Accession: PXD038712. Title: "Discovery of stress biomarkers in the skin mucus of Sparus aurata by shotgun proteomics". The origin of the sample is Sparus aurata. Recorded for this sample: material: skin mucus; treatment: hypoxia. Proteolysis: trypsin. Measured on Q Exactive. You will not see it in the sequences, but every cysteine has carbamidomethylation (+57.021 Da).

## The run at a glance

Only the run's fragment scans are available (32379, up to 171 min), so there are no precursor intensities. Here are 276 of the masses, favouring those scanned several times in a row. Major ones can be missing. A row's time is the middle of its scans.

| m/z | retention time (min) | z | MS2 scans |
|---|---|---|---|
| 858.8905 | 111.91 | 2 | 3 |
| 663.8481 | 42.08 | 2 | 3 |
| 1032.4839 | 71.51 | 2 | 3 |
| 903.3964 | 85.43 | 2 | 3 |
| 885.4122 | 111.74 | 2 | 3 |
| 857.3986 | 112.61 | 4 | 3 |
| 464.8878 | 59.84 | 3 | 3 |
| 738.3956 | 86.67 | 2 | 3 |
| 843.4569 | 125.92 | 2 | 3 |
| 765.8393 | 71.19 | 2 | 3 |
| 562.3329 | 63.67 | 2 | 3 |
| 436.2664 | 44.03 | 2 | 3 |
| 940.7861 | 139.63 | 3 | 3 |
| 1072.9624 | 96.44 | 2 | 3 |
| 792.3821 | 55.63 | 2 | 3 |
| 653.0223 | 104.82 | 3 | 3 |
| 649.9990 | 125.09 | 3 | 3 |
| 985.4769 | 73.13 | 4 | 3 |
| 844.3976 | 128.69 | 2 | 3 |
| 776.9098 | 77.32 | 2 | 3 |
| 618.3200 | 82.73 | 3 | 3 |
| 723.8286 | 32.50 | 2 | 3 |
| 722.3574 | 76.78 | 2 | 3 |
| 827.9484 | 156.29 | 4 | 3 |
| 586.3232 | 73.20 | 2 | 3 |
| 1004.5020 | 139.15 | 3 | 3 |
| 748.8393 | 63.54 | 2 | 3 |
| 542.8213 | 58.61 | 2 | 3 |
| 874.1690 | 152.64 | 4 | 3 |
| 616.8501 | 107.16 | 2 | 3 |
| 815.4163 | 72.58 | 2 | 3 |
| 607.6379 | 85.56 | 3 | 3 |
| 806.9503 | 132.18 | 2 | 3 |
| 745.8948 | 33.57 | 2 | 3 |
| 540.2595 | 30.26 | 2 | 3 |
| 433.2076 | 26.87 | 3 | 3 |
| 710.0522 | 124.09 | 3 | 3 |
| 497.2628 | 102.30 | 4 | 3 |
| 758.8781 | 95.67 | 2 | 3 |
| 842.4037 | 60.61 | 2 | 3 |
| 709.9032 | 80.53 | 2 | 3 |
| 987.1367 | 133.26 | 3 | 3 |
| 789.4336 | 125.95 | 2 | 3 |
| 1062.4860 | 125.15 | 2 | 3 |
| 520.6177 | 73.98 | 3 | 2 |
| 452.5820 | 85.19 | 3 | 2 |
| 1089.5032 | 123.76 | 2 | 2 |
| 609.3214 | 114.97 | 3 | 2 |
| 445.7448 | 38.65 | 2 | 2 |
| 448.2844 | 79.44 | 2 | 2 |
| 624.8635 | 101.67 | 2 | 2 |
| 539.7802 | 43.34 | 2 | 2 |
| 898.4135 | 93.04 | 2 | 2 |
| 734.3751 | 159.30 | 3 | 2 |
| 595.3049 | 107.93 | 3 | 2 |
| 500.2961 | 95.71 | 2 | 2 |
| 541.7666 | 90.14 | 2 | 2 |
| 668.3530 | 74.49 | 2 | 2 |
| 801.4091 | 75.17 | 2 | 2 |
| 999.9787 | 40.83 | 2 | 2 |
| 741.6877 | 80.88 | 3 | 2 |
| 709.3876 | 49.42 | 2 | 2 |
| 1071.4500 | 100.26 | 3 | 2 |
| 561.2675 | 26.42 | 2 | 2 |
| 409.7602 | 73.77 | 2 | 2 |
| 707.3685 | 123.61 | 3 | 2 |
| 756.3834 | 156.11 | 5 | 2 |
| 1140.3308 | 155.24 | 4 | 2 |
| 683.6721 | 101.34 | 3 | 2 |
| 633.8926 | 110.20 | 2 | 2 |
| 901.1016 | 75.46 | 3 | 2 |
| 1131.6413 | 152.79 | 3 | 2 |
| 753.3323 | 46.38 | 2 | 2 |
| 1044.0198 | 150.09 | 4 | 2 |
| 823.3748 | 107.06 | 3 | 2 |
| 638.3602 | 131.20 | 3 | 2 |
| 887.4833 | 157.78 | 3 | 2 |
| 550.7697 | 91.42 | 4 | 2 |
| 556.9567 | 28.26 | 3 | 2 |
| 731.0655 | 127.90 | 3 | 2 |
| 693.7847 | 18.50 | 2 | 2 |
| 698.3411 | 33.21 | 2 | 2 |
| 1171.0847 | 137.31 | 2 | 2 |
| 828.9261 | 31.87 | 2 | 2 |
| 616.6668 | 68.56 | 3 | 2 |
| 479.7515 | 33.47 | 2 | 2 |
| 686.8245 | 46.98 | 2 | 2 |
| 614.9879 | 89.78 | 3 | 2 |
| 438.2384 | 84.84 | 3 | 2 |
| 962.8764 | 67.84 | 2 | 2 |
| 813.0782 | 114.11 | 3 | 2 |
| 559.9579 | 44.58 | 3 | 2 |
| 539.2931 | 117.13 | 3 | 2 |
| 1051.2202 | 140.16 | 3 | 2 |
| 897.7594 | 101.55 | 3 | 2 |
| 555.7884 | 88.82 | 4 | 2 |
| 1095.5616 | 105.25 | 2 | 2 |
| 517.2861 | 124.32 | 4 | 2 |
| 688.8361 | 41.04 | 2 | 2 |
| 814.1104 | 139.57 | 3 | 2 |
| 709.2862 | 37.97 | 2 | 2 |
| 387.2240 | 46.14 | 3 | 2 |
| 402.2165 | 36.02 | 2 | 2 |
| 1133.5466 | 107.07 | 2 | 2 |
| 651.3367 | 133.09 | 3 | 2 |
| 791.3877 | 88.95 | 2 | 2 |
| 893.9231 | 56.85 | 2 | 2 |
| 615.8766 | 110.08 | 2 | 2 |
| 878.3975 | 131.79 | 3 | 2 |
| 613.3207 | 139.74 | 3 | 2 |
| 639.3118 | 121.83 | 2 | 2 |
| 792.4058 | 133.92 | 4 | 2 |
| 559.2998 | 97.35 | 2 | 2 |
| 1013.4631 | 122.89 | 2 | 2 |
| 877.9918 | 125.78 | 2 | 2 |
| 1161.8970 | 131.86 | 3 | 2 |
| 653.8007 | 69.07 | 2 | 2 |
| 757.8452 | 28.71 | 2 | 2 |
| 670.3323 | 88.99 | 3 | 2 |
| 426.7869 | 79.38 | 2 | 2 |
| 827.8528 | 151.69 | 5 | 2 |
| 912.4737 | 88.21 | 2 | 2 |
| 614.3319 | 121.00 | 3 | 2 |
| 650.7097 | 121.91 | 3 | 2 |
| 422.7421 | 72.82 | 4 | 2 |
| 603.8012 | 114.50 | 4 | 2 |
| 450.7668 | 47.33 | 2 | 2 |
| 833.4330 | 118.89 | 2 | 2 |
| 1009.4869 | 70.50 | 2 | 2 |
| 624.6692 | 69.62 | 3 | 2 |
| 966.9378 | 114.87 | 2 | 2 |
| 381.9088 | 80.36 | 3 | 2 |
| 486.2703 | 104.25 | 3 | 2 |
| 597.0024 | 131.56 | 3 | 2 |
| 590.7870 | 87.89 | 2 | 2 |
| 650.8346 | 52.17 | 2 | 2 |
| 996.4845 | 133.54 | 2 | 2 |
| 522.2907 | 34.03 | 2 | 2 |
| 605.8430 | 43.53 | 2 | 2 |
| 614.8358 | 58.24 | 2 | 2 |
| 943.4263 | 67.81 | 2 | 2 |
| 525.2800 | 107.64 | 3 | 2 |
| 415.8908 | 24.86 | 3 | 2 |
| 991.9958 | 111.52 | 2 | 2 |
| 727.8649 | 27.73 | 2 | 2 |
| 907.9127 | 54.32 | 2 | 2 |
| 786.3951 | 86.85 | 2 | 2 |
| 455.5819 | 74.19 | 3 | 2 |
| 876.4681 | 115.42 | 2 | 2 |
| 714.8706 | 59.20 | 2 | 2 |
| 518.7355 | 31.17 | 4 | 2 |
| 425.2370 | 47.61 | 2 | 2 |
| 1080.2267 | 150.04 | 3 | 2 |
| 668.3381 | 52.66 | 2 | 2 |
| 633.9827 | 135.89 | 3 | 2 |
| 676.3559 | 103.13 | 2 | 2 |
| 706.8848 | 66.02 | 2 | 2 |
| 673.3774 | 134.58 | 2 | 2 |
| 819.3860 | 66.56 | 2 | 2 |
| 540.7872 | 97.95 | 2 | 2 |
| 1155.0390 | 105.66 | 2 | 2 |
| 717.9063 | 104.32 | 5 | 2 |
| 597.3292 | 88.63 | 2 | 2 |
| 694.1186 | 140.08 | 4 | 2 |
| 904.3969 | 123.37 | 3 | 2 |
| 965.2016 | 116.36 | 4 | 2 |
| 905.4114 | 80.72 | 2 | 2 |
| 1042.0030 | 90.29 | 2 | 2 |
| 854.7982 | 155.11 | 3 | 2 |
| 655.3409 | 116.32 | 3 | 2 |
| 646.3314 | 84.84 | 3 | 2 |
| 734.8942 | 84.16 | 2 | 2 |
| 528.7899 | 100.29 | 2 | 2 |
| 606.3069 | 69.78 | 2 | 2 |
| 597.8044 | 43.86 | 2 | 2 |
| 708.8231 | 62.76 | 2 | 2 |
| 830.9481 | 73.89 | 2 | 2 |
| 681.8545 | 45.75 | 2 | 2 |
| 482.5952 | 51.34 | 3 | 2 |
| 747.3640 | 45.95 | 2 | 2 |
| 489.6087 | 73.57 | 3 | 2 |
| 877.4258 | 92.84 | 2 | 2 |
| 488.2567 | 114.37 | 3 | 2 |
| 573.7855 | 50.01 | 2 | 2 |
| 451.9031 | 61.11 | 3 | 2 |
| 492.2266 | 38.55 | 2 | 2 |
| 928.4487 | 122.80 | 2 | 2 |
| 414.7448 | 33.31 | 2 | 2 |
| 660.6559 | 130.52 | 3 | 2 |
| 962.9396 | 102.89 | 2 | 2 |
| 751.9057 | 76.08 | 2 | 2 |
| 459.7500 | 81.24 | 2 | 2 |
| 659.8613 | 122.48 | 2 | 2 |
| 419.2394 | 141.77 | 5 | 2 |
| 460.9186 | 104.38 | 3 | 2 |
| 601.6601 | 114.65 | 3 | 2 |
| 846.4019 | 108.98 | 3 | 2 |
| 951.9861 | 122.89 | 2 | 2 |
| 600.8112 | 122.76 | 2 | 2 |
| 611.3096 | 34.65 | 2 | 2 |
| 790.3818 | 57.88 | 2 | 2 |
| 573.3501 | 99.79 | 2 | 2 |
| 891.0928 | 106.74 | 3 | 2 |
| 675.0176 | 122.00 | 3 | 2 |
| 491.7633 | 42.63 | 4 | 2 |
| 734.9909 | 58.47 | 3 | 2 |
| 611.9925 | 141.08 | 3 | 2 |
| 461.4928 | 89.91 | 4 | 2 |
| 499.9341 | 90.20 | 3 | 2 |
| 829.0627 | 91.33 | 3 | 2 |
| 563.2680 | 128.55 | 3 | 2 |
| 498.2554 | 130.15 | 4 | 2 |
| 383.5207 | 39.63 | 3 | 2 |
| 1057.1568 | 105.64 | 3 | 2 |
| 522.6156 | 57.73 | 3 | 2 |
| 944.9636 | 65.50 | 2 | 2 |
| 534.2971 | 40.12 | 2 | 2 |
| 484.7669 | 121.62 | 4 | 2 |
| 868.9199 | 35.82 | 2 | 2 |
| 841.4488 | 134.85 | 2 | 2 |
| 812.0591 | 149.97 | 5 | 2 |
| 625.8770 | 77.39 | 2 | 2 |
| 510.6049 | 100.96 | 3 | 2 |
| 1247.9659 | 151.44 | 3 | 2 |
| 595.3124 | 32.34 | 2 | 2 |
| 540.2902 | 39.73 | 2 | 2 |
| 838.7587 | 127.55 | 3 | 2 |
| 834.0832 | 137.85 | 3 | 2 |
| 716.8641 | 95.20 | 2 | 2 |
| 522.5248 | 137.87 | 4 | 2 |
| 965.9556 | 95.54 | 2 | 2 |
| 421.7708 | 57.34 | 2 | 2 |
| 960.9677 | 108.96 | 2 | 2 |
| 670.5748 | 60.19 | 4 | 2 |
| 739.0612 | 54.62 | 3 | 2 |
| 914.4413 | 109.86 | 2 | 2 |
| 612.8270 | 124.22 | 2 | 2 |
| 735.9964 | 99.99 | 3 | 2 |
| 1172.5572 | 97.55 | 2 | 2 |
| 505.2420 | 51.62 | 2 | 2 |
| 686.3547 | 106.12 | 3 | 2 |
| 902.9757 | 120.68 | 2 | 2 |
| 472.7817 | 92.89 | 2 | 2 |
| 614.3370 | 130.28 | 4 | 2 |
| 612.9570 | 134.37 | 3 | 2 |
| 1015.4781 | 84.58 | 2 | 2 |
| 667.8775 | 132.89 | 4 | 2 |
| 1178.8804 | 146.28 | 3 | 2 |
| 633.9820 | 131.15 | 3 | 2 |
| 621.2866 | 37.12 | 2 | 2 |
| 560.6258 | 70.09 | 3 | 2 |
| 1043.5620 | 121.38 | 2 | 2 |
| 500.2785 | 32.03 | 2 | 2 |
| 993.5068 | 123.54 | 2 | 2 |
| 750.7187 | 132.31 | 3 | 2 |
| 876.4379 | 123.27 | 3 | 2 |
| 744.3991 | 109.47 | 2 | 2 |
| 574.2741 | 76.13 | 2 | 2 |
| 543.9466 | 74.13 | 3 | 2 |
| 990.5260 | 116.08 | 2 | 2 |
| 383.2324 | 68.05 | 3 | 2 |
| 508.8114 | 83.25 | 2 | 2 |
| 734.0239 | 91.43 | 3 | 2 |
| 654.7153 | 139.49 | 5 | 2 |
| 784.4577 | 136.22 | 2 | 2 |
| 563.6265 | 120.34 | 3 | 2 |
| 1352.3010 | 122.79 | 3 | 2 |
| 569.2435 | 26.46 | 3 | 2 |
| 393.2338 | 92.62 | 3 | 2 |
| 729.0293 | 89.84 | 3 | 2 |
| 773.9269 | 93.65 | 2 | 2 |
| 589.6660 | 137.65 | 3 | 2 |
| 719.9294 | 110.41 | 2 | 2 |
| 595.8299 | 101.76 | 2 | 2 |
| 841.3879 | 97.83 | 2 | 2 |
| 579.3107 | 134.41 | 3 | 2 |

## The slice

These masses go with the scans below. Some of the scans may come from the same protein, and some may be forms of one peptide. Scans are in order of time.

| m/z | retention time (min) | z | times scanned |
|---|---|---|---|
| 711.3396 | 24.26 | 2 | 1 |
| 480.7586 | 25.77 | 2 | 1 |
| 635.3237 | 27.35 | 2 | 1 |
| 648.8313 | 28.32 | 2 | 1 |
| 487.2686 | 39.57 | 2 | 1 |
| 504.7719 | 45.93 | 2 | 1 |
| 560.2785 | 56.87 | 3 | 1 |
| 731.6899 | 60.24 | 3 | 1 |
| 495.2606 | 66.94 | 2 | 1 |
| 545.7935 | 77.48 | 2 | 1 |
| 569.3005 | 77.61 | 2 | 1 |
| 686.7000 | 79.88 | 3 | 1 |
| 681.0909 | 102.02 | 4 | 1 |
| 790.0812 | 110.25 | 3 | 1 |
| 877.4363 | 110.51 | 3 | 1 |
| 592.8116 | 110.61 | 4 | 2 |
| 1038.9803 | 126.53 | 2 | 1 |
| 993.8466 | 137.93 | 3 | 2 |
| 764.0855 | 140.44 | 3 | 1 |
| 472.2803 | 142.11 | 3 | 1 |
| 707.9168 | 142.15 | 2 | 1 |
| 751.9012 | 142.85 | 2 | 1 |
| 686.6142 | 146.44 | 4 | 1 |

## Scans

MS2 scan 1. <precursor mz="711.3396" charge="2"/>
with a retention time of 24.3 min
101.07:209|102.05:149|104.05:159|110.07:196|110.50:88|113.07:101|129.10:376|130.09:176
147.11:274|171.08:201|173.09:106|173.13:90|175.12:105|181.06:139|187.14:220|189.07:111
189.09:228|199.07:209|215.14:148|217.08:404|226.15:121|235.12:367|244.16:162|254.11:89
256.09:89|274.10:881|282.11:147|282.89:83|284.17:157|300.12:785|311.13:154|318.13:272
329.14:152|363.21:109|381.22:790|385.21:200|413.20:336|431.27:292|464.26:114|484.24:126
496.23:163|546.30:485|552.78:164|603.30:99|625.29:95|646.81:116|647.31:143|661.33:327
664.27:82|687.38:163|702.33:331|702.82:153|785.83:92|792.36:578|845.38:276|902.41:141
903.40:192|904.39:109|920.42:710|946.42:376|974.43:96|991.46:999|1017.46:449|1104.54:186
Peptide: ESTLAQMDDRQK
Confidence: very high, 99%
Assigned peaks:
y8: 991.46
b3-H2O: 300.12
y7: 920.42
y6: 792.36
y4: 546.30
b2: 217.08
y1-H2O: 129.10
b4-H2O: 413.20
parent-H2O++: 702.33
y5: 661.33
y3: 431.27
y1: 147.11
b3: 318.13
a2: 189.09
internal TL-CO: 187.14
imm(Q): 101.07
b2-H2O: 199.07
y7-NH3: 903.40
y9: 1104.54
y1-NH3: 130.09
y9++: 552.78
y8++: 496.23
imm(M): 104.05
parent-NH3++: 702.82
a1: 102.05
internal TL: 215.14
y11++ 13C: 647.31
y7-H2O: 902.41
b5-H2O: 484.24
y11++: 646.81
y10++: 603.30
y8-NH3: 974.43
Looks chimeric with: TDGMATGYEDPHK (2+, m/z 711.30): b3 274.10, y2 284.17, y3 381.22, y5 625.29, y7 845.38, y8 946.42, y9 1017.46

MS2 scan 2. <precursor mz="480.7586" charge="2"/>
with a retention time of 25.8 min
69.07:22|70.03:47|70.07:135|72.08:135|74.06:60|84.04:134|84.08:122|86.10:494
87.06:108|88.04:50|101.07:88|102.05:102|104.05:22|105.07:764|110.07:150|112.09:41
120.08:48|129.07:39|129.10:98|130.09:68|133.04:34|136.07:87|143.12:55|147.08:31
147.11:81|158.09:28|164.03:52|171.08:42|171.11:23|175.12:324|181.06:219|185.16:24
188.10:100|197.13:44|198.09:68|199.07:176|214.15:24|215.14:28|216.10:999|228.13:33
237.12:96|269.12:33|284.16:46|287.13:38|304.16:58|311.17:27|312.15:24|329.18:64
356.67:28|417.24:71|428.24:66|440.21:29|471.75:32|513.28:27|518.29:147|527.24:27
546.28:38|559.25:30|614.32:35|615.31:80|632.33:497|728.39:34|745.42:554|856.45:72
Peptide: SQINTLER
Confidence: very high, 99%
Assigned peaks:
b2: 216.10
y6: 745.42
y5: 632.33
imm(L/I): 86.10
y1: 175.12
b2-NH3: 199.07
y4: 518.29
imm(E-H2O): 84.04
imm(N): 87.06
imm(E): 102.05
a2: 188.10
imm(Q): 101.07
y5-NH3: 615.31
y7-NH3: 856.45
y3: 417.24
b2-H2O: 198.09
y7-H2O++: 428.24
b3: 329.18
imm(T): 74.06
y2: 304.16
internal TL-H2O: 197.13
imm(R-NH3): 112.09
y2-NH3: 287.13
y5-H2O: 614.32
y6-NH3: 728.39
internal IN: 228.13
parent-H2O++: 471.75
y1-NH3: 158.09
internal TL: 215.14
b3-H2O: 311.17
b5-NH3: 527.24
b3-NH3: 312.15

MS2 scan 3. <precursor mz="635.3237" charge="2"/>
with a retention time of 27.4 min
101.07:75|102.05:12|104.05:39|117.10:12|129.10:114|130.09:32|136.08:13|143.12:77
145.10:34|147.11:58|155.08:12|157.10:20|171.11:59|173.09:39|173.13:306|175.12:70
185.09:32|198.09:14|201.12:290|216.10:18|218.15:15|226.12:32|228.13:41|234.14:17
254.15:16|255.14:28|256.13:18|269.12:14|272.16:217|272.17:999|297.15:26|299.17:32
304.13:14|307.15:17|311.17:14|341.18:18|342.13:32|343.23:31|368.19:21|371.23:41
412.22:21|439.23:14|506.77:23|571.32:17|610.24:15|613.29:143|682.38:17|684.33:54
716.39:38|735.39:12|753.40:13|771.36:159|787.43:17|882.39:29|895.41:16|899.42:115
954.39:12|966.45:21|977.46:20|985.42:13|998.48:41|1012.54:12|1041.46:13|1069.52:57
Peptide: TVAVQSAPEDPR
Confidence: very high, 99%
Assigned peaks:
y2: 272.17
a2: 173.13
b2: 201.12
b3: 272.16
y7: 771.36
y5: 613.29
y8: 899.42
internal VA-CO: 143.12
imm(Q): 101.07
y1: 175.12
internal VA: 171.11
y10: 1069.52
y6: 684.33
internal VQ: 228.13
b4: 371.23
internal AVQ: 299.17
internal PED: 342.13
a4: 343.23
y8-NH3: 882.39
y2-NH3: 255.14
internal QS: 216.10
b3-H2O: 254.15
internal QS-H2O: 198.09
imm(E): 102.05
Looks chimeric with: SPAPQAPGGSSALK (2+, m/z 634.34): y1 147.11, b2 185.09, b3 256.13, y8 716.39, y9 787.43, y11 1012.54

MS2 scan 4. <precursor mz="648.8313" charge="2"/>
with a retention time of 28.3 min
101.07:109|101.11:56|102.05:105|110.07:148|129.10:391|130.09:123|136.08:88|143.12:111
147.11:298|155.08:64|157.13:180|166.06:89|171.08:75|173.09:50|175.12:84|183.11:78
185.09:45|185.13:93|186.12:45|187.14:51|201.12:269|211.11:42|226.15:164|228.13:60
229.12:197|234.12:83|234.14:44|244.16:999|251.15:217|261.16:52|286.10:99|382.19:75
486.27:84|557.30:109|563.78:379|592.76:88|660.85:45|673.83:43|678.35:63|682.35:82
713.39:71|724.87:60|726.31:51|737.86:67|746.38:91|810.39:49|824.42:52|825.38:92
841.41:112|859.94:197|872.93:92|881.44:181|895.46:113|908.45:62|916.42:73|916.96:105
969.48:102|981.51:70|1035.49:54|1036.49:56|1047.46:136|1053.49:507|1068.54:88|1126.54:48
Peptide: EVVQYYRDPK
Confidence: very high, 99%
Assigned peaks:
y2: 244.16
b8: 1053.49
y1-H2O: 129.10
y1: 147.11
a2: 201.12
b2: 229.12
y2-H2O: 226.15
y1-NH3: 130.09
y6: 841.41
imm(Q): 101.07
a1: 102.05
y7: 969.48
imm(Y): 136.08
y8: 1068.54
y5: 678.35
b8-H2O 13C: 1036.49
imm(K): 101.11
b8-H2O: 1035.49
b2-H2O: 211.11

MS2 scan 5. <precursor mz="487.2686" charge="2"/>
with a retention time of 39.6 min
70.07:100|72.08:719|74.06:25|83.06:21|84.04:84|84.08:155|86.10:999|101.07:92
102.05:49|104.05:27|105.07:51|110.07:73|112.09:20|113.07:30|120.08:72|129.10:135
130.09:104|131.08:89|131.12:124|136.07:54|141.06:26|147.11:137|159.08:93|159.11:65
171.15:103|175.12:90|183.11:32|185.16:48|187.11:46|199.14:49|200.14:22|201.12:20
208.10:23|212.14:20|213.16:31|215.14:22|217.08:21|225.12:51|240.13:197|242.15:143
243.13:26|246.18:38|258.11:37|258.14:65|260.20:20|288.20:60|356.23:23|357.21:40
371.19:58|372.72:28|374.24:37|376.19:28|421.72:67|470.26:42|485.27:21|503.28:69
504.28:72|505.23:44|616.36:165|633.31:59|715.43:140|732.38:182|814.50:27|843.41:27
Peptide: IQVESELR
Confidence: high, 90%
Competing matches: IQLDSELR (very low, 10%)
Assigned peaks, assuming the first:
imm(L/I): 86.10
imm(V): 72.08
y6: 732.38
b2: 242.15
imm(Q): 101.07
y1: 175.12
imm(E-H2O): 84.04
y4: 504.28
y7-H2O++: 421.72
y2: 288.20
y5: 633.31
b2-NH3: 225.12
imm(E): 102.05
b4: 470.26
y7-NH3: 843.41
internal EL: 243.13
internal EL-CO: 215.14
internal ES: 217.08
imm(R-NH3): 112.09

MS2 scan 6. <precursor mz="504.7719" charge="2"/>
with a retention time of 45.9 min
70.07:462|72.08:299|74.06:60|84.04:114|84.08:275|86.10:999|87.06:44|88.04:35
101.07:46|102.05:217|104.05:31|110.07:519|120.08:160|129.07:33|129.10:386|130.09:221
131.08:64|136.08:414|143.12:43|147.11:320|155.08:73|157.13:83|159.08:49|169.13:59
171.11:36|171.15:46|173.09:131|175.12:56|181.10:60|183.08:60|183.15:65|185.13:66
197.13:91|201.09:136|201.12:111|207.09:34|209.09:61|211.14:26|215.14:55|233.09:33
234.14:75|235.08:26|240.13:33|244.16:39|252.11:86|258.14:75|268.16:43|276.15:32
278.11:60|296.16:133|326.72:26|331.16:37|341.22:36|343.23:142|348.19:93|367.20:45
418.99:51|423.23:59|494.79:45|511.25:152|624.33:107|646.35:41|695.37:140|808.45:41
Peptide: EALALYNSK
Confidence: very high, 99%
Assigned peaks:
imm(L/I): 86.10
imm(Y): 136.08
y1-H2O: 129.10
y1: 147.11
imm(K-NH3): 84.08
y1-NH3: 130.09
a1: 102.05
y4: 511.25
y6: 695.37
b2: 201.09
b3-H2O: 296.16
a2: 173.09
imm(E-H2O): 84.04
y5: 624.33
y3: 348.19
internal AL-CO: 157.13
y2: 234.14
internal AL: 185.13
b2-H2O: 183.08
internal YN: 278.11
b4-H2O: 367.20
imm(N): 87.06
y7: 808.45
y3-NH3: 331.16

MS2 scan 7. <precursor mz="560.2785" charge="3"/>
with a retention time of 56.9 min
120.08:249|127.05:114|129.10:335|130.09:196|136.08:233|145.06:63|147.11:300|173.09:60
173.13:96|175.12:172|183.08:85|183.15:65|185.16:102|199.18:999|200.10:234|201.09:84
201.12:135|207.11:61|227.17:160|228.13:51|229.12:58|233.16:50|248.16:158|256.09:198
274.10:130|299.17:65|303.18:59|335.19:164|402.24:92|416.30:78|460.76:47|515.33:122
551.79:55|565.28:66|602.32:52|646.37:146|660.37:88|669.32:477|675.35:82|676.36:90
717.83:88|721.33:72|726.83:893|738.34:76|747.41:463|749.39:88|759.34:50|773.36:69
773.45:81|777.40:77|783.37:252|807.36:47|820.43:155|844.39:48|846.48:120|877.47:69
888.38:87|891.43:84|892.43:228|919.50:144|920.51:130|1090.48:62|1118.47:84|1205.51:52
Peptide: LIDGLREGMETESTK
Confidence: high, 90%
Assigned peaks:
a2: 199.18
y13++: 726.83
y12++: 669.32
y1-H2O: 129.10
y1: 147.11
y14++: 783.37
y1-NH3: 130.09
y3: 335.19
b2: 227.17
y2: 248.16
y13-H2O++: 717.83
y5: 565.28

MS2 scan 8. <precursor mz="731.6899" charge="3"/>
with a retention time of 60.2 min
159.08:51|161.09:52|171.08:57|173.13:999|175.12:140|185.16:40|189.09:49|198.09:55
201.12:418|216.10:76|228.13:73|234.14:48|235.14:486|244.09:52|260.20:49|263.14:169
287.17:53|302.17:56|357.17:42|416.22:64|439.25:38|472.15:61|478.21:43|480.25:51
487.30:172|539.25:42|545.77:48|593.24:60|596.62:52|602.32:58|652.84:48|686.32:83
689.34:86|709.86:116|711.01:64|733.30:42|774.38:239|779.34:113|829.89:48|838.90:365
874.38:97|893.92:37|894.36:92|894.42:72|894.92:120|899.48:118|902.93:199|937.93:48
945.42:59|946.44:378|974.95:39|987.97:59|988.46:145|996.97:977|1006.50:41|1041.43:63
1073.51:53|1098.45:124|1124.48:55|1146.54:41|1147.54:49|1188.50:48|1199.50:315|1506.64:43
Peptide: TVTSQEENTLMSNRDALQR
Confidence: very high, 99%
Assigned peaks:
a2: 173.13
y17++: 996.97
b2: 201.12
y16++: 946.44
y14++: 838.90
y13++: 774.38
y15++: 902.93
y4: 487.30
y17-NH3++: 988.46
y1: 175.12
y15-H2O++ 13C2: 894.92
y12++: 709.86
internal SQ: 216.10
y15-H2O++ 13C: 894.42
y17-H2O++: 987.97
y5: 602.32
internal TS-H2O: 171.08
b3: 302.17
internal SQ-H2O: 198.09
y9-NH3: 1073.51
internal EN: 244.09
internal TS-CO: 161.09
y8++: 480.25
internal TS: 189.09
y14-H2O++: 829.89
y16-NH3++: 937.93
y9++: 545.77
y11++: 652.84
y15-H2O++: 893.92
Looks chimeric with: YVTGFDSVDDESK (2+, m/z 731.32): y2 234.14, b2 263.14, y4 478.21, y5 593.24, y7 779.34, y8 894.36, y9 1041.43, y10 1098.45, y11 1199.50

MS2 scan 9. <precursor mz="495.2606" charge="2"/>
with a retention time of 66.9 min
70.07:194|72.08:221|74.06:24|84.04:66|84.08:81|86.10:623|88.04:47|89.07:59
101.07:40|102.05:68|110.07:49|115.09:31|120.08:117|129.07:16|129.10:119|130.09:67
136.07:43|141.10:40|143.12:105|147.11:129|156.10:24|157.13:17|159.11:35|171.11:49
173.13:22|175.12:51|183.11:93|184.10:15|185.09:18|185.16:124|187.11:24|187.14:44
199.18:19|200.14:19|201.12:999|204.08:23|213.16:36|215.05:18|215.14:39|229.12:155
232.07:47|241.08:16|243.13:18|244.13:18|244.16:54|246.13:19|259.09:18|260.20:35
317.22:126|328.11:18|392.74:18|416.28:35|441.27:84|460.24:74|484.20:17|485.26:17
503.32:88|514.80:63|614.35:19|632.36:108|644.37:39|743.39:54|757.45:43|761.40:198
Peptide: DLEESVGLK
Confidence: very high, 99%
Assigned peaks:
a2: 201.12
imm(L/I): 86.10
imm(V): 72.08
y7: 761.40
b2: 229.12
y1: 147.11
y3: 317.22
y1-H2O: 129.10
y6: 632.36
internal GL-CO: 143.12
y5: 503.32
imm(K-NH3): 84.08
imm(E): 102.05
y1-NH3: 130.09
imm(E-H2O): 84.04
y7-H2O: 743.39
internal GL: 171.11
a1: 88.04
internal LE-CO: 215.14
y4: 416.28
internal SV-CO: 159.11
y2: 260.20
internal SV: 187.11
y6-H2O: 614.35
internal LE: 243.13
internal EE: 259.09
internal SVG: 244.13
internal EE-H2O: 241.08

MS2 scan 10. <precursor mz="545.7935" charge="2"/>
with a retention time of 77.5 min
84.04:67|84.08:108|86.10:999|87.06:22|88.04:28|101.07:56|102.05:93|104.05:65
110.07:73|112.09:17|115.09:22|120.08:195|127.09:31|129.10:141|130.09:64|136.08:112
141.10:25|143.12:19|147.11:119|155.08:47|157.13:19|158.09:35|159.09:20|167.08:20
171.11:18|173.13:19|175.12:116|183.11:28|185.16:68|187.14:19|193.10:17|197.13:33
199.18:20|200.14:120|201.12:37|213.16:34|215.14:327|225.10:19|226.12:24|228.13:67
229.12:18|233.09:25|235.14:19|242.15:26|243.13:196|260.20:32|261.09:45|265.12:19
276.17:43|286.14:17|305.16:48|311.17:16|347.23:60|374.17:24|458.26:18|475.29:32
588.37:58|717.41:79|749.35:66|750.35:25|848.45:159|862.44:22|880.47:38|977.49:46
Peptide: LEMELQSLK
Confidence: very high, 99%
Assigned peaks:
imm(L/I): 86.10
a2: 215.14
b2: 243.13
y7: 848.45
y1-H2O: 129.10
y1: 147.11
imm(K-NH3): 84.08
imm(E): 102.05
y6: 717.41
imm(E-H2O): 84.04
imm(M): 104.05
y1-NH3: 130.09
y3: 347.23
y5: 588.37
imm(Q): 101.07
y8: 977.49
internal EM: 261.09
internal SL: 201.12
y2: 260.20
y4: 475.29
internal SL-H2O: 183.11
internal LQ: 242.15
internal EM-CO: 233.09
b3: 374.17
internal SL-CO: 173.13
y4-NH3: 458.26

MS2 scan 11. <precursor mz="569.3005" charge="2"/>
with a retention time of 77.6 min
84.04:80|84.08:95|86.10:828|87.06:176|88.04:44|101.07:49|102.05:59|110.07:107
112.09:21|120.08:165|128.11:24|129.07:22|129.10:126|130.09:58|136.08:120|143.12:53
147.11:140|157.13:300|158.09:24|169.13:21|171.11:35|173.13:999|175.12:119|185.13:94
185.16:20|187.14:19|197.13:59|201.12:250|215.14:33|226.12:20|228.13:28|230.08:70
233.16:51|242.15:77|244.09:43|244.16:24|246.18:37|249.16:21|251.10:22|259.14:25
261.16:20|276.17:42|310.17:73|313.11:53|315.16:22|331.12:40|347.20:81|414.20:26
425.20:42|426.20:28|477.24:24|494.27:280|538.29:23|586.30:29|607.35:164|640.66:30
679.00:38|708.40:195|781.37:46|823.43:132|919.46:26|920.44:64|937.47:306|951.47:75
Peptide: SLNDTIFATR
Confidence: very high, 99%
Assigned peaks:
a2: 173.13
imm(L/I): 86.10
y8: 937.47
y4: 494.27
b2: 201.12
y6: 708.40
imm(N): 87.06
imm(F): 120.08
y5: 607.35
y7: 823.43
y1: 175.12
y3: 347.20
internal ND: 230.08
y8-NH3: 920.44
internal TI-H2O: 197.13
internal NDT-H2O: 313.11
internal IF-CO: 233.16
imm(D): 88.04
y2: 276.17
internal NDT: 331.12
internal TI: 215.14
internal LN: 228.13
y8-H2O: 919.46
y2-NH3: 259.14
y4-NH3: 477.24
y1-NH3: 158.09
b3: 315.16
imm(R-NH3): 112.09
internal IF: 261.16
internal TI-CO: 187.14

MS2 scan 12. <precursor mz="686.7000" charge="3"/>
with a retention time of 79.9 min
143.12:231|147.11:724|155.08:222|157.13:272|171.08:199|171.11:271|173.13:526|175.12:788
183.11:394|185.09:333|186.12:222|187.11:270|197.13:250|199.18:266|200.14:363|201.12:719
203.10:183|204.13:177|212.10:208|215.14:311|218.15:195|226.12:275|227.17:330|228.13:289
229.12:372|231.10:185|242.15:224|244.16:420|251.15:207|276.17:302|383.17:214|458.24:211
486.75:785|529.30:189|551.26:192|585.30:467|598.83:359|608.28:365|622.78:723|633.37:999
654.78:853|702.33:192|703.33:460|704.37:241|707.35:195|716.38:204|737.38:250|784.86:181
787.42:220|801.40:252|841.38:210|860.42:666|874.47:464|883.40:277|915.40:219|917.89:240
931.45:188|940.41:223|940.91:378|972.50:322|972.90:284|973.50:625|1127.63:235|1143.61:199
Peptide: LSVHHAAAQGLIDQGHLYK
Confidence: high, 90%
Assigned peaks:
b10++: 486.75
y1: 147.11
b2: 201.12
y7: 860.42
y8: 973.50
a2: 173.13
b2-H2O: 183.11
b10: 972.50
b8: 787.42
b9++: 458.24
b7: 716.38
y10: 1143.61

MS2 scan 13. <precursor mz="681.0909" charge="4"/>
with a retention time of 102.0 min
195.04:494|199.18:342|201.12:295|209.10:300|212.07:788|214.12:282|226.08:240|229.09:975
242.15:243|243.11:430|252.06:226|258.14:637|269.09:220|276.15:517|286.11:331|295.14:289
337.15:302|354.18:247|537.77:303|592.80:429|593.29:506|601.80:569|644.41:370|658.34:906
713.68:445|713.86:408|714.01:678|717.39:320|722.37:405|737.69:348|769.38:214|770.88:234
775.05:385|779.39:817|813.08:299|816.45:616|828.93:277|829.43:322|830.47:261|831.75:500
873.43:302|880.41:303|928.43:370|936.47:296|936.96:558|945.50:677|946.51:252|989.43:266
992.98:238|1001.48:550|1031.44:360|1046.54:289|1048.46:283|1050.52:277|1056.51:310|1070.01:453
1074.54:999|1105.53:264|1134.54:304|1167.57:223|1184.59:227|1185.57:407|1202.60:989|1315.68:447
Peptide: NNGLLAHESEVNQLQEEGDRLVEK
Confidence: very high, 99%
Assigned peaks:
y9: 1074.54
y10: 1202.60
b2: 229.09
y11++: 658.34
y13++: 779.39
b2-NH3: 212.07
y18+++ 13C: 714.01
y8: 945.50
y2-H2O: 258.14
y7: 816.45
y10++: 601.80
y16++: 936.96
y17++: 1001.48
y2: 276.15
y10-NH3++: 593.29
y22+++: 831.75
y18++: 1070.01
y11: 1315.68
y18+++: 713.68
internal NQ: 243.11
y10-H2O++: 592.80
y12-NH3++: 713.86
y10-NH3: 1185.57
y12++: 722.37
y20+++: 775.05
y5: 644.41
b3: 286.11
y14++ 13C: 829.43
y9++: 537.77
b16-NH3++: 880.41
internal AH: 209.10
b10-NH3: 1048.46
internal VN: 214.12
y14++: 828.93
y19++: 1105.53
internal QL: 242.15
y17-NH3++: 992.98
y13-NH3++: 770.88
y10-H2O: 1184.59
b3-NH3: 269.09

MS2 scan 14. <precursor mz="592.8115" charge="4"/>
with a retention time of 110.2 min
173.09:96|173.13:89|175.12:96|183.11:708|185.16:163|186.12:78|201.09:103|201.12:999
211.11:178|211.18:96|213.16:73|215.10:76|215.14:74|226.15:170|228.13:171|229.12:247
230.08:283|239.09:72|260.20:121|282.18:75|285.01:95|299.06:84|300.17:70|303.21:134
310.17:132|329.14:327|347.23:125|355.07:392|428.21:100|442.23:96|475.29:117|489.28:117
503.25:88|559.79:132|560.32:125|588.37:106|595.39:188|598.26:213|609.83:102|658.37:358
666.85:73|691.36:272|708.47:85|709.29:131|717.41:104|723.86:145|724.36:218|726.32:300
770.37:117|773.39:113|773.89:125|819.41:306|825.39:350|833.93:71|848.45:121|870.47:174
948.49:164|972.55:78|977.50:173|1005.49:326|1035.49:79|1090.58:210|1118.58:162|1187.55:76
Relative to scan 10, this peptide measures about 1277.64 Da heavier. The peaks in common include scan 10's y2, y3, y4, y5, y6, y7 and y8.
Peptide: EVVQYYRDPKLEMELQSLK
Confidence: very high, 99%
Assigned peaks:
a2: 201.12
y11++: 658.37
b2: 229.12
internal YYRD: 598.26
y9: 1090.58
b2-H2O: 211.11
y8: 977.50
y15-NH3++: 948.49
b3-H2O: 310.17
y3: 347.23
y2: 260.20
y7: 848.45
y4: 475.29
y5: 588.37
y6: 717.41
y10++: 609.83
b8-H2O: 1035.49
Looks chimeric with: EVVDNVLWQMAADRK (3+, m/z 591.97): y2 303.21, y4 489.28, y6 691.36, y7 819.41, y8 1005.49, y9 1118.58

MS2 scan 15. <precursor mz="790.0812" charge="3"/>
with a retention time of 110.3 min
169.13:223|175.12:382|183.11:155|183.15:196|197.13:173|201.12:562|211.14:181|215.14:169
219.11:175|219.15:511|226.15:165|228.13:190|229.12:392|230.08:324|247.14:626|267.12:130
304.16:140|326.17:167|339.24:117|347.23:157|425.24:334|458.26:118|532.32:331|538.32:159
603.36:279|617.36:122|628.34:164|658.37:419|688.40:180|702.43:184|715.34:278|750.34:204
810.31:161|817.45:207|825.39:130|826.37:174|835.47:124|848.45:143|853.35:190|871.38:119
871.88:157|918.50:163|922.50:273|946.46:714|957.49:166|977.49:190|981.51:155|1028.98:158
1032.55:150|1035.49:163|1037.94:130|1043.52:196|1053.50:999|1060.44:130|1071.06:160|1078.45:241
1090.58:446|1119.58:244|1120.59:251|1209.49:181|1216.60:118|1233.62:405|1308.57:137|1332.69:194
Same neutral mass as scan 14, at another charge and at about the same time. The peaks in common include scan 14's b2, y3, y7, y8, y9 and y11++.
Peptide: EVVQYYRDPKLEMELQSLK
Confidence: high, 90%
Assigned peaks:
b8: 1053.50
a2: 201.12
y9: 1090.58
y11++: 658.37
b2: 229.12
y8: 977.49
b8-H2O: 1035.49
y3: 347.23
y7: 848.45
y4-NH3: 458.26
internal PKL: 339.24

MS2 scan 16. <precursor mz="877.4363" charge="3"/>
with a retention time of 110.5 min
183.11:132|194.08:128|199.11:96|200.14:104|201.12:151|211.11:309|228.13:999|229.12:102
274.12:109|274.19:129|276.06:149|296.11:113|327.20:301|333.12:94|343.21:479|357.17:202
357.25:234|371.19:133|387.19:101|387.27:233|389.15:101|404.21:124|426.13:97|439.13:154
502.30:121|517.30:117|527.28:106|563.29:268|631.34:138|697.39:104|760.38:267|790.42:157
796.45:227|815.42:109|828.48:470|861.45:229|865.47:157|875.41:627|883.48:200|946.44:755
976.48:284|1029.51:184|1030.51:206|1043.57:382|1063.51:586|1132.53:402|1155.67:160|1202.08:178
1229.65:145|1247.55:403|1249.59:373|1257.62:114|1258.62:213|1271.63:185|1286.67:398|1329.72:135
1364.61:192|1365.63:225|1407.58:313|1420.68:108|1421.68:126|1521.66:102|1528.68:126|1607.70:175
Peptide: VQPTKPTTAVSLCDWADEEDIVR
Confidence: high, 90%
Assigned peaks:
b2: 228.13
y8: 946.44
y7: 875.41
y10: 1247.55
y9: 1132.53
y11: 1407.58
b2-NH3: 211.11
internal PTK: 327.20
y6: 760.38
y3: 387.27
y21++: 1202.08
y13: 1607.70
y5: 631.34
internal PTTA: 371.19
y2: 274.19
y4: 502.30
a2: 200.14
internal LCD: 389.15
Looks chimeric with: LNYDWSDANLGYPAR (2+, m/z 877.91): y3 343.21, y5 563.29, y7 790.42, y8 861.45, y9 976.48, y10 1063.51, y11 1249.59, y12 1364.61

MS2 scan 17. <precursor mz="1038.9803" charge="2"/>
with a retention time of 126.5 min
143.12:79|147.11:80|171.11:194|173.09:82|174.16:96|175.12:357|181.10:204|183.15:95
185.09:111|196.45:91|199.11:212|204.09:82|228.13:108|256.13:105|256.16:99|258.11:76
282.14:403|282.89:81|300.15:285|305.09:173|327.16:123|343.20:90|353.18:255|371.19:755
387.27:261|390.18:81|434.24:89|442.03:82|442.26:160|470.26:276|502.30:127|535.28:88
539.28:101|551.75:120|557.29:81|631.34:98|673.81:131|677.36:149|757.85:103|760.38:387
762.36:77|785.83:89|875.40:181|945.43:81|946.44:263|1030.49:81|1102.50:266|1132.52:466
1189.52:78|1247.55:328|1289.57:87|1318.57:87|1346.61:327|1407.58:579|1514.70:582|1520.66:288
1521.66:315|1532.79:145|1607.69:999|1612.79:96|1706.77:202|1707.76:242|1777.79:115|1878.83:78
Against scan 16, the neutral mass is about 553.34 Da lighter. Shared peaks include that scan's y5, y6, y7, y8, y9, y10, y11 and y13.
Peptide: PTTAVSLCDWADEEDIVR
Confidence: very high, 99%
Assigned peaks:
y13: 1607.69
b4: 371.19
y11: 1407.58
y9: 1132.52
b3-H2O: 282.14
y6: 760.38
y1: 175.12
y10: 1247.55
y12 13C: 1521.66
y12: 1520.66
b3: 300.15
b5: 470.26
y8: 946.44
y3: 387.27
b4-H2O: 353.18
y14 13C: 1707.76
b2: 199.11
b2-H2O: 181.10
y14: 1706.77
a2: 171.11
y7: 875.40
a5: 442.26
y4: 502.30
y15: 1777.79
b6-H2O: 539.28
y5: 631.34
a4: 343.20
internal TA: 173.09
b6: 557.29
b9: 945.43
y16: 1878.83

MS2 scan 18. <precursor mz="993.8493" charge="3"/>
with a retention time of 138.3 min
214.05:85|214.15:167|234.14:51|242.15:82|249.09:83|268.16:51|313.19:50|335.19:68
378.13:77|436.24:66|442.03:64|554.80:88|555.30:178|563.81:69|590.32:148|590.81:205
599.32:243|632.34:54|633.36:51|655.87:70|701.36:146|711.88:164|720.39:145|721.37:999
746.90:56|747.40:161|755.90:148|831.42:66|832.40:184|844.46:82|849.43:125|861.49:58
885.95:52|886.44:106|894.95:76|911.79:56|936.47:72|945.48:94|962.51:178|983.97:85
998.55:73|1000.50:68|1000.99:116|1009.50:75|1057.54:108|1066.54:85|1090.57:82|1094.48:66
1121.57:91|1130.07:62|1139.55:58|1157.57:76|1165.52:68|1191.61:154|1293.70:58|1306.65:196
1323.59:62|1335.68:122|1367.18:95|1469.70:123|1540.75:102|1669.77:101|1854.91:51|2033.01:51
Peptide: QIAAHNILHQAIEAYDTQLQPSTTTSK
Confidence: high, 90%
Assigned peaks:
y7: 721.37
b11++: 599.32
b11-NH3++: 590.81
y12: 1306.65
y8-NH3: 832.40
b10-NH3++: 555.30
y9: 962.51
a2: 214.15
b13-NH3++: 711.88
b14-NH3++: 747.40
y11: 1191.61
b14++: 755.90
b11-H2O++: 590.32
b13++: 720.39
y8: 849.43
y13: 1469.70
b18-NH3++: 1000.99
b16-NH3++: 886.44
y14: 1540.75
y15: 1669.77
b17++: 945.48
b20-NH3++: 1121.57
b10-H2O++: 554.80
y10: 1090.57
b8-NH3: 844.46
b2: 242.15
b16++: 894.95
b18++: 1009.50
b9: 998.55
b17-H2O++: 936.47
b12++: 655.87
b10++: 563.81
b18-H2O++: 1000.50
y3: 335.19
y8-H2O: 831.42
y4: 436.24
b20++: 1130.07
b12-NH3: 1293.70
b8: 861.49
b14-H2O++: 746.90
b16-H2O++: 885.95
y2: 234.14
b3: 313.19

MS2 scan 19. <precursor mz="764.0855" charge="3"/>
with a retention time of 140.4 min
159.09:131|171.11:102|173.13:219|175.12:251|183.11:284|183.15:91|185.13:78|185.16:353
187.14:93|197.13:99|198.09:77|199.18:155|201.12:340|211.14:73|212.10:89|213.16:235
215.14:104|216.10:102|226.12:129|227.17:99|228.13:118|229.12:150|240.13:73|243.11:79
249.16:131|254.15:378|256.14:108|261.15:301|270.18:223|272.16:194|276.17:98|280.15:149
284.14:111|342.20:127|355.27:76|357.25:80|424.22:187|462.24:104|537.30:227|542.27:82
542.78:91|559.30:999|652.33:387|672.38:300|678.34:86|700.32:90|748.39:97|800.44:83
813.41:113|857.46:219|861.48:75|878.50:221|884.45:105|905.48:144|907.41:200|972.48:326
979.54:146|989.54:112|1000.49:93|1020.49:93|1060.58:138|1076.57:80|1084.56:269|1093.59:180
Peptide: LSAINNKIDDINTLIDLYNK
Confidence: high, 90%
Assigned peaks:
y5: 652.33
b3-H2O: 254.15
b2: 201.12
y2: 261.15
b2-H2O: 183.11
b10: 1084.56
y4: 537.30
y7: 878.50
a2: 173.13
b3: 272.16
y3: 424.22
y9: 1093.59
y8: 979.54
internal LID: 342.20
b10++: 542.78
y9-NH3: 1076.57

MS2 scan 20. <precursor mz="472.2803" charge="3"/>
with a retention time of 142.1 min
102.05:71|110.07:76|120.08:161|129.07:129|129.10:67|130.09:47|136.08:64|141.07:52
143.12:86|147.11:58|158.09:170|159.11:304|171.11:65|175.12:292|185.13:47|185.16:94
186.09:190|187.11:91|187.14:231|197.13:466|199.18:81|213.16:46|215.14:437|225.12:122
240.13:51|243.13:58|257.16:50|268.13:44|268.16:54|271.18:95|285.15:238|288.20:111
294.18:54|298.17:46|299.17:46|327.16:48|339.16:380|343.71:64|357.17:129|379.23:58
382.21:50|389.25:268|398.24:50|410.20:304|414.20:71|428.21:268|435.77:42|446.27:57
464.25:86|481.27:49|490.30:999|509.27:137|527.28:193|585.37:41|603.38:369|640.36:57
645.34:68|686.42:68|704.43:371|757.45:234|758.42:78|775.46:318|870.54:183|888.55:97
Peptide: EINAVIATLTTLR
Confidence: very high, 99%
Assigned peaks:
y4: 490.30
a2: 215.14
b3-H2O: 339.16
y6: 704.43
y5: 603.38
y7: 775.46
b4-H2O: 410.20
y1: 175.12
y3: 389.25
b4: 428.21
internal NAV: 285.15
y7-H2O: 757.45
b5: 527.28
internal NA: 186.09
y8-H2O: 870.54
y1-NH3: 158.09
b5-H2O: 509.27
b3: 357.17
b2-H2O: 225.12
y2: 288.20
y8: 888.55
y2-NH3: 271.18
internal VI-CO: 185.16
internal AV-CO: 143.12
a1: 102.05
y6-H2O: 686.42
internal AV: 171.11
y6-H2O++: 343.71
b2: 243.13
y7-H2O++: 379.23
b6: 640.36
internal INAV: 398.24
internal IA: 185.13
internal VI: 213.16
internal INA: 299.17
y8-H2O++: 435.77
y5-H2O: 585.37

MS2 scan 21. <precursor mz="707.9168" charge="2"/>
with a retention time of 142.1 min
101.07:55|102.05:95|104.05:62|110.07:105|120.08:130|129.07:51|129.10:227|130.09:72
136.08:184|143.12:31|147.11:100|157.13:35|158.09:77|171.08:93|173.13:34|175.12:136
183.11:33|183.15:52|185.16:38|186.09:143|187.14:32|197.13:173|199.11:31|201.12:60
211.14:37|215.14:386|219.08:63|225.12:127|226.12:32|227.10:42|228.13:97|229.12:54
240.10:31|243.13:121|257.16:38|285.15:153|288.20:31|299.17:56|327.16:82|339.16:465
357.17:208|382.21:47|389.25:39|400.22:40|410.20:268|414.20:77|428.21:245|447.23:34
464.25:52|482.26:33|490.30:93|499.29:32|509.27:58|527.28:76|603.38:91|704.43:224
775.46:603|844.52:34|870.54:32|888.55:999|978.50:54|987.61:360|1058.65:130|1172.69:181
The same neutral mass as scan 20, in a different charge state and at about the same time. The peaks in common include that scan's y1, y2, y3, y4, y5, y6, y7 and y8.
Peptide: EINAVIATLTTLR
Confidence: very high, 99%
Assigned peaks:
y8: 888.55
y7: 775.46
b3-H2O: 339.16
a2: 215.14
y9: 987.61
b4-H2O: 410.20
b4: 428.21
y6: 704.43
b3: 357.17
y11: 1172.69
internal NAV: 285.15
internal NA: 186.09
y1: 175.12
y10: 1058.65
b2-H2O: 225.12
b2: 243.13
internal IN: 228.13
a1: 102.05
y4: 490.30
y5: 603.38
y1-NH3: 158.09
b5: 527.28
b5-H2O: 509.27
internal INA: 299.17
a4: 400.22
y3: 389.25
a5: 499.29
y8-H2O: 870.54
y2: 288.20

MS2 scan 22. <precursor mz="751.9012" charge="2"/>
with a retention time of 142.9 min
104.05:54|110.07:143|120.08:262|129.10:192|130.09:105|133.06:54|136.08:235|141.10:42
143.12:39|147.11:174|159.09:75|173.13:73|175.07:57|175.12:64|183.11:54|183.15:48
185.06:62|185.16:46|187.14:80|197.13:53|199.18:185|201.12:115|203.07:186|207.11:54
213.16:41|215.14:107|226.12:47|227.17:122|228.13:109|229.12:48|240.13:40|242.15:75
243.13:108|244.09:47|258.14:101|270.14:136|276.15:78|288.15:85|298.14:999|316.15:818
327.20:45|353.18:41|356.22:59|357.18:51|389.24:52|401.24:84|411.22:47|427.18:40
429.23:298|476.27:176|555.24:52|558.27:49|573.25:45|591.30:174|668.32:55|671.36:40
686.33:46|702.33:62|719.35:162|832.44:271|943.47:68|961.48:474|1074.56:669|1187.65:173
Peptide: DSLIIELQDSIEK
Confidence: very high, 99%
Assigned peaks:
b3-H2O: 298.14
b3: 316.15
y9: 1074.56
y8: 961.48
b4: 429.23
y7: 832.44
y1-H2O: 129.10
b2: 203.07
internal LI-CO: 199.18
y4: 476.27
y1: 147.11
y5: 591.30
y10: 1187.65
y6: 719.35
internal LI: 227.17
internal SL: 201.12
internal IE: 243.13
internal IE-CO: 215.14
y1-NH3: 130.09
y2-H2O: 258.14
a3: 288.15
a4: 401.24
y2: 276.15
internal LQ: 242.15
internal SL-CO: 173.13
y8-H2O: 943.47
y6-NH3: 702.33
b2-H2O: 185.06
internal IIE: 356.22
a2: 175.07
internal SL-H2O: 183.11
y3: 389.24
internal LQD: 357.18
internal QD: 244.09
b4-H2O: 411.22
b6: 671.36

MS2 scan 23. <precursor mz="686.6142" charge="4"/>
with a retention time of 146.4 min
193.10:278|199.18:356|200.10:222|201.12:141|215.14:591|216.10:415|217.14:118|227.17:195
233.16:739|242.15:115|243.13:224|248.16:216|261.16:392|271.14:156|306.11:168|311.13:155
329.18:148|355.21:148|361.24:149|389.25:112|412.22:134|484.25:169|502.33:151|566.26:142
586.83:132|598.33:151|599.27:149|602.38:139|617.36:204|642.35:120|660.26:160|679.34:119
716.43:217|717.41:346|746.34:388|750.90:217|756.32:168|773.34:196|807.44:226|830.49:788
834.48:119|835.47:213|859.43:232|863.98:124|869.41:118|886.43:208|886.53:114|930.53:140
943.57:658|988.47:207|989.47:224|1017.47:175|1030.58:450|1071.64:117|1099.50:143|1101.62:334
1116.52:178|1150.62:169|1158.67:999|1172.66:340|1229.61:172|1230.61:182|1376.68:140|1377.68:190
Peptide: LIDNDMALMLLEAQAASGGIVDLNKK
Confidence: very high, 99%
Assigned peaks:
y10: 1030.58
internal ASG: 216.10
a2: 199.18
y12: 1172.66
y11: 1101.62
y16++: 807.44
a9: 989.47
y6: 716.43
y15++: 750.90
b8: 886.43
y5: 617.36
b7: 773.34
b2: 227.17
b9: 1017.47
b7-NH3: 756.32
internal AQA: 271.14
y4: 502.33
y12++: 586.83
y17++: 863.98
y13-NH3++: 642.35
b8-NH3: 869.41
y8: 886.53
y3: 389.25
Looks chimeric with: LFASM(ox)IFLQEIFDEHAK (3+, m/z 685.68): b2 261.16, y3 355.21, y4 484.25, b5 566.26, y5 599.27, b6 679.34, y6 746.34, y7 859.43, y8 988.47, y9 1116.52, y10 1229.61, y11 1376.68

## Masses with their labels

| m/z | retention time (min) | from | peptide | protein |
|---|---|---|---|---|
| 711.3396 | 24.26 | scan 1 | ESTLAQMDDRQK | Envoplakin-like (A0A671U1Y1) |
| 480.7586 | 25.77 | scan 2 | SQINTLER | Envoplakin-like (A0A671U1Y1) |
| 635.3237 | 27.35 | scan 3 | TVAVQSAPEDPR | Envoplakin-like (A0A671U1Y1) |
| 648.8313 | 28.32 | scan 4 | EVVQYYRDPK | Envoplakin-like (A0A671U1Y1) |
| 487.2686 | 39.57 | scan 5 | IQVESELR | Envoplakin-like (A0A671U1Y1) |
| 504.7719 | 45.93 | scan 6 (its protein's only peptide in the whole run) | EALALYNSK | gstk1 (rests on one peptide) |
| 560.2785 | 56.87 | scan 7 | LIDGLREGMETESTK | Envoplakin-like (A0A671U1Y1) |
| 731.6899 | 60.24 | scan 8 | TVTSQEENTLMSNRDALQR | Envoplakin-like (A0A671U1Y1) |
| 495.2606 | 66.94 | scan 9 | DLEESVGLK | Envoplakin-like (A0A671U1Y1) |
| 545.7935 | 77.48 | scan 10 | LEMELQSLK | Envoplakin-like (A0A671U1Y1) |
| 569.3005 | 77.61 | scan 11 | SLNDTIFATR | Envoplakin-like (A0A671U1Y1) |
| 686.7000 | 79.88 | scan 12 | LSVHHAAAQGLIDQGHLYK | Envoplakin-like (A0A671U1Y1) |
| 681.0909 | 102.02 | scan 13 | NNGLLAHESEVNQLQEEGDRLVEK | Envoplakin-like (A0A671U1Y1) |
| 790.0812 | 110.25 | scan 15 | EVVQYYRDPKLEMELQSLK | Envoplakin-like (A0A671U1Y1) |
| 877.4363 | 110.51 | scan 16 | VQPTKPTTAVSLCDWADEEDIVR | Envoplakin-like (A0A671U1Y1) |
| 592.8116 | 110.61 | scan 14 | EVVQYYRDPKLEMELQSLK | Envoplakin-like (A0A671U1Y1) |
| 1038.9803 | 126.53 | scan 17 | PTTAVSLCDWADEEDIVR | Envoplakin-like (A0A671U1Y1) |
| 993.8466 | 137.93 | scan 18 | QIAAHNILHQAIEAYDTQLQPSTTTSK | Envoplakin-like (A0A671U1Y1) |
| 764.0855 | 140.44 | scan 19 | LSAINNKIDDINTLIDLYNK | Envoplakin-like (A0A671U1Y1) |
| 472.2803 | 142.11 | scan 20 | EINAVIATLTTLR | Envoplakin-like (A0A671U1Y1) |
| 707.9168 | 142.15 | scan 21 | EINAVIATLTTLR | Envoplakin-like (A0A671U1Y1) |
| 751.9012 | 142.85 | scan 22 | DSLIIELQDSIEK | Envoplakin-like (A0A671U1Y1) |
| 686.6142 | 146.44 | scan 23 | LIDNDMALMLLEAQAASGGIVDLNKK | Envoplakin-like (A0A671U1Y1) |

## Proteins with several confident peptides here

- Scans 1, 2, 3, 4, 5, 7, 8, 9, 10, 11, 12, 13, 14, 15, 16, 17, 18, 19, 20, 21, 22 and 23: 20 peptides of Envoplakin-like (LOC115575925, A0A671U1Y1). These scans cover residues 156-182, 254-277, 386-408, 488-499, 586-605, 893-901, 941-959, 1091-1108, 1213-1225, 1403-1414, 1416-1423, 1460-1474, 1555-1573, 1639-1651, 1870-1895 and 1898-1916 of its 2057 residues.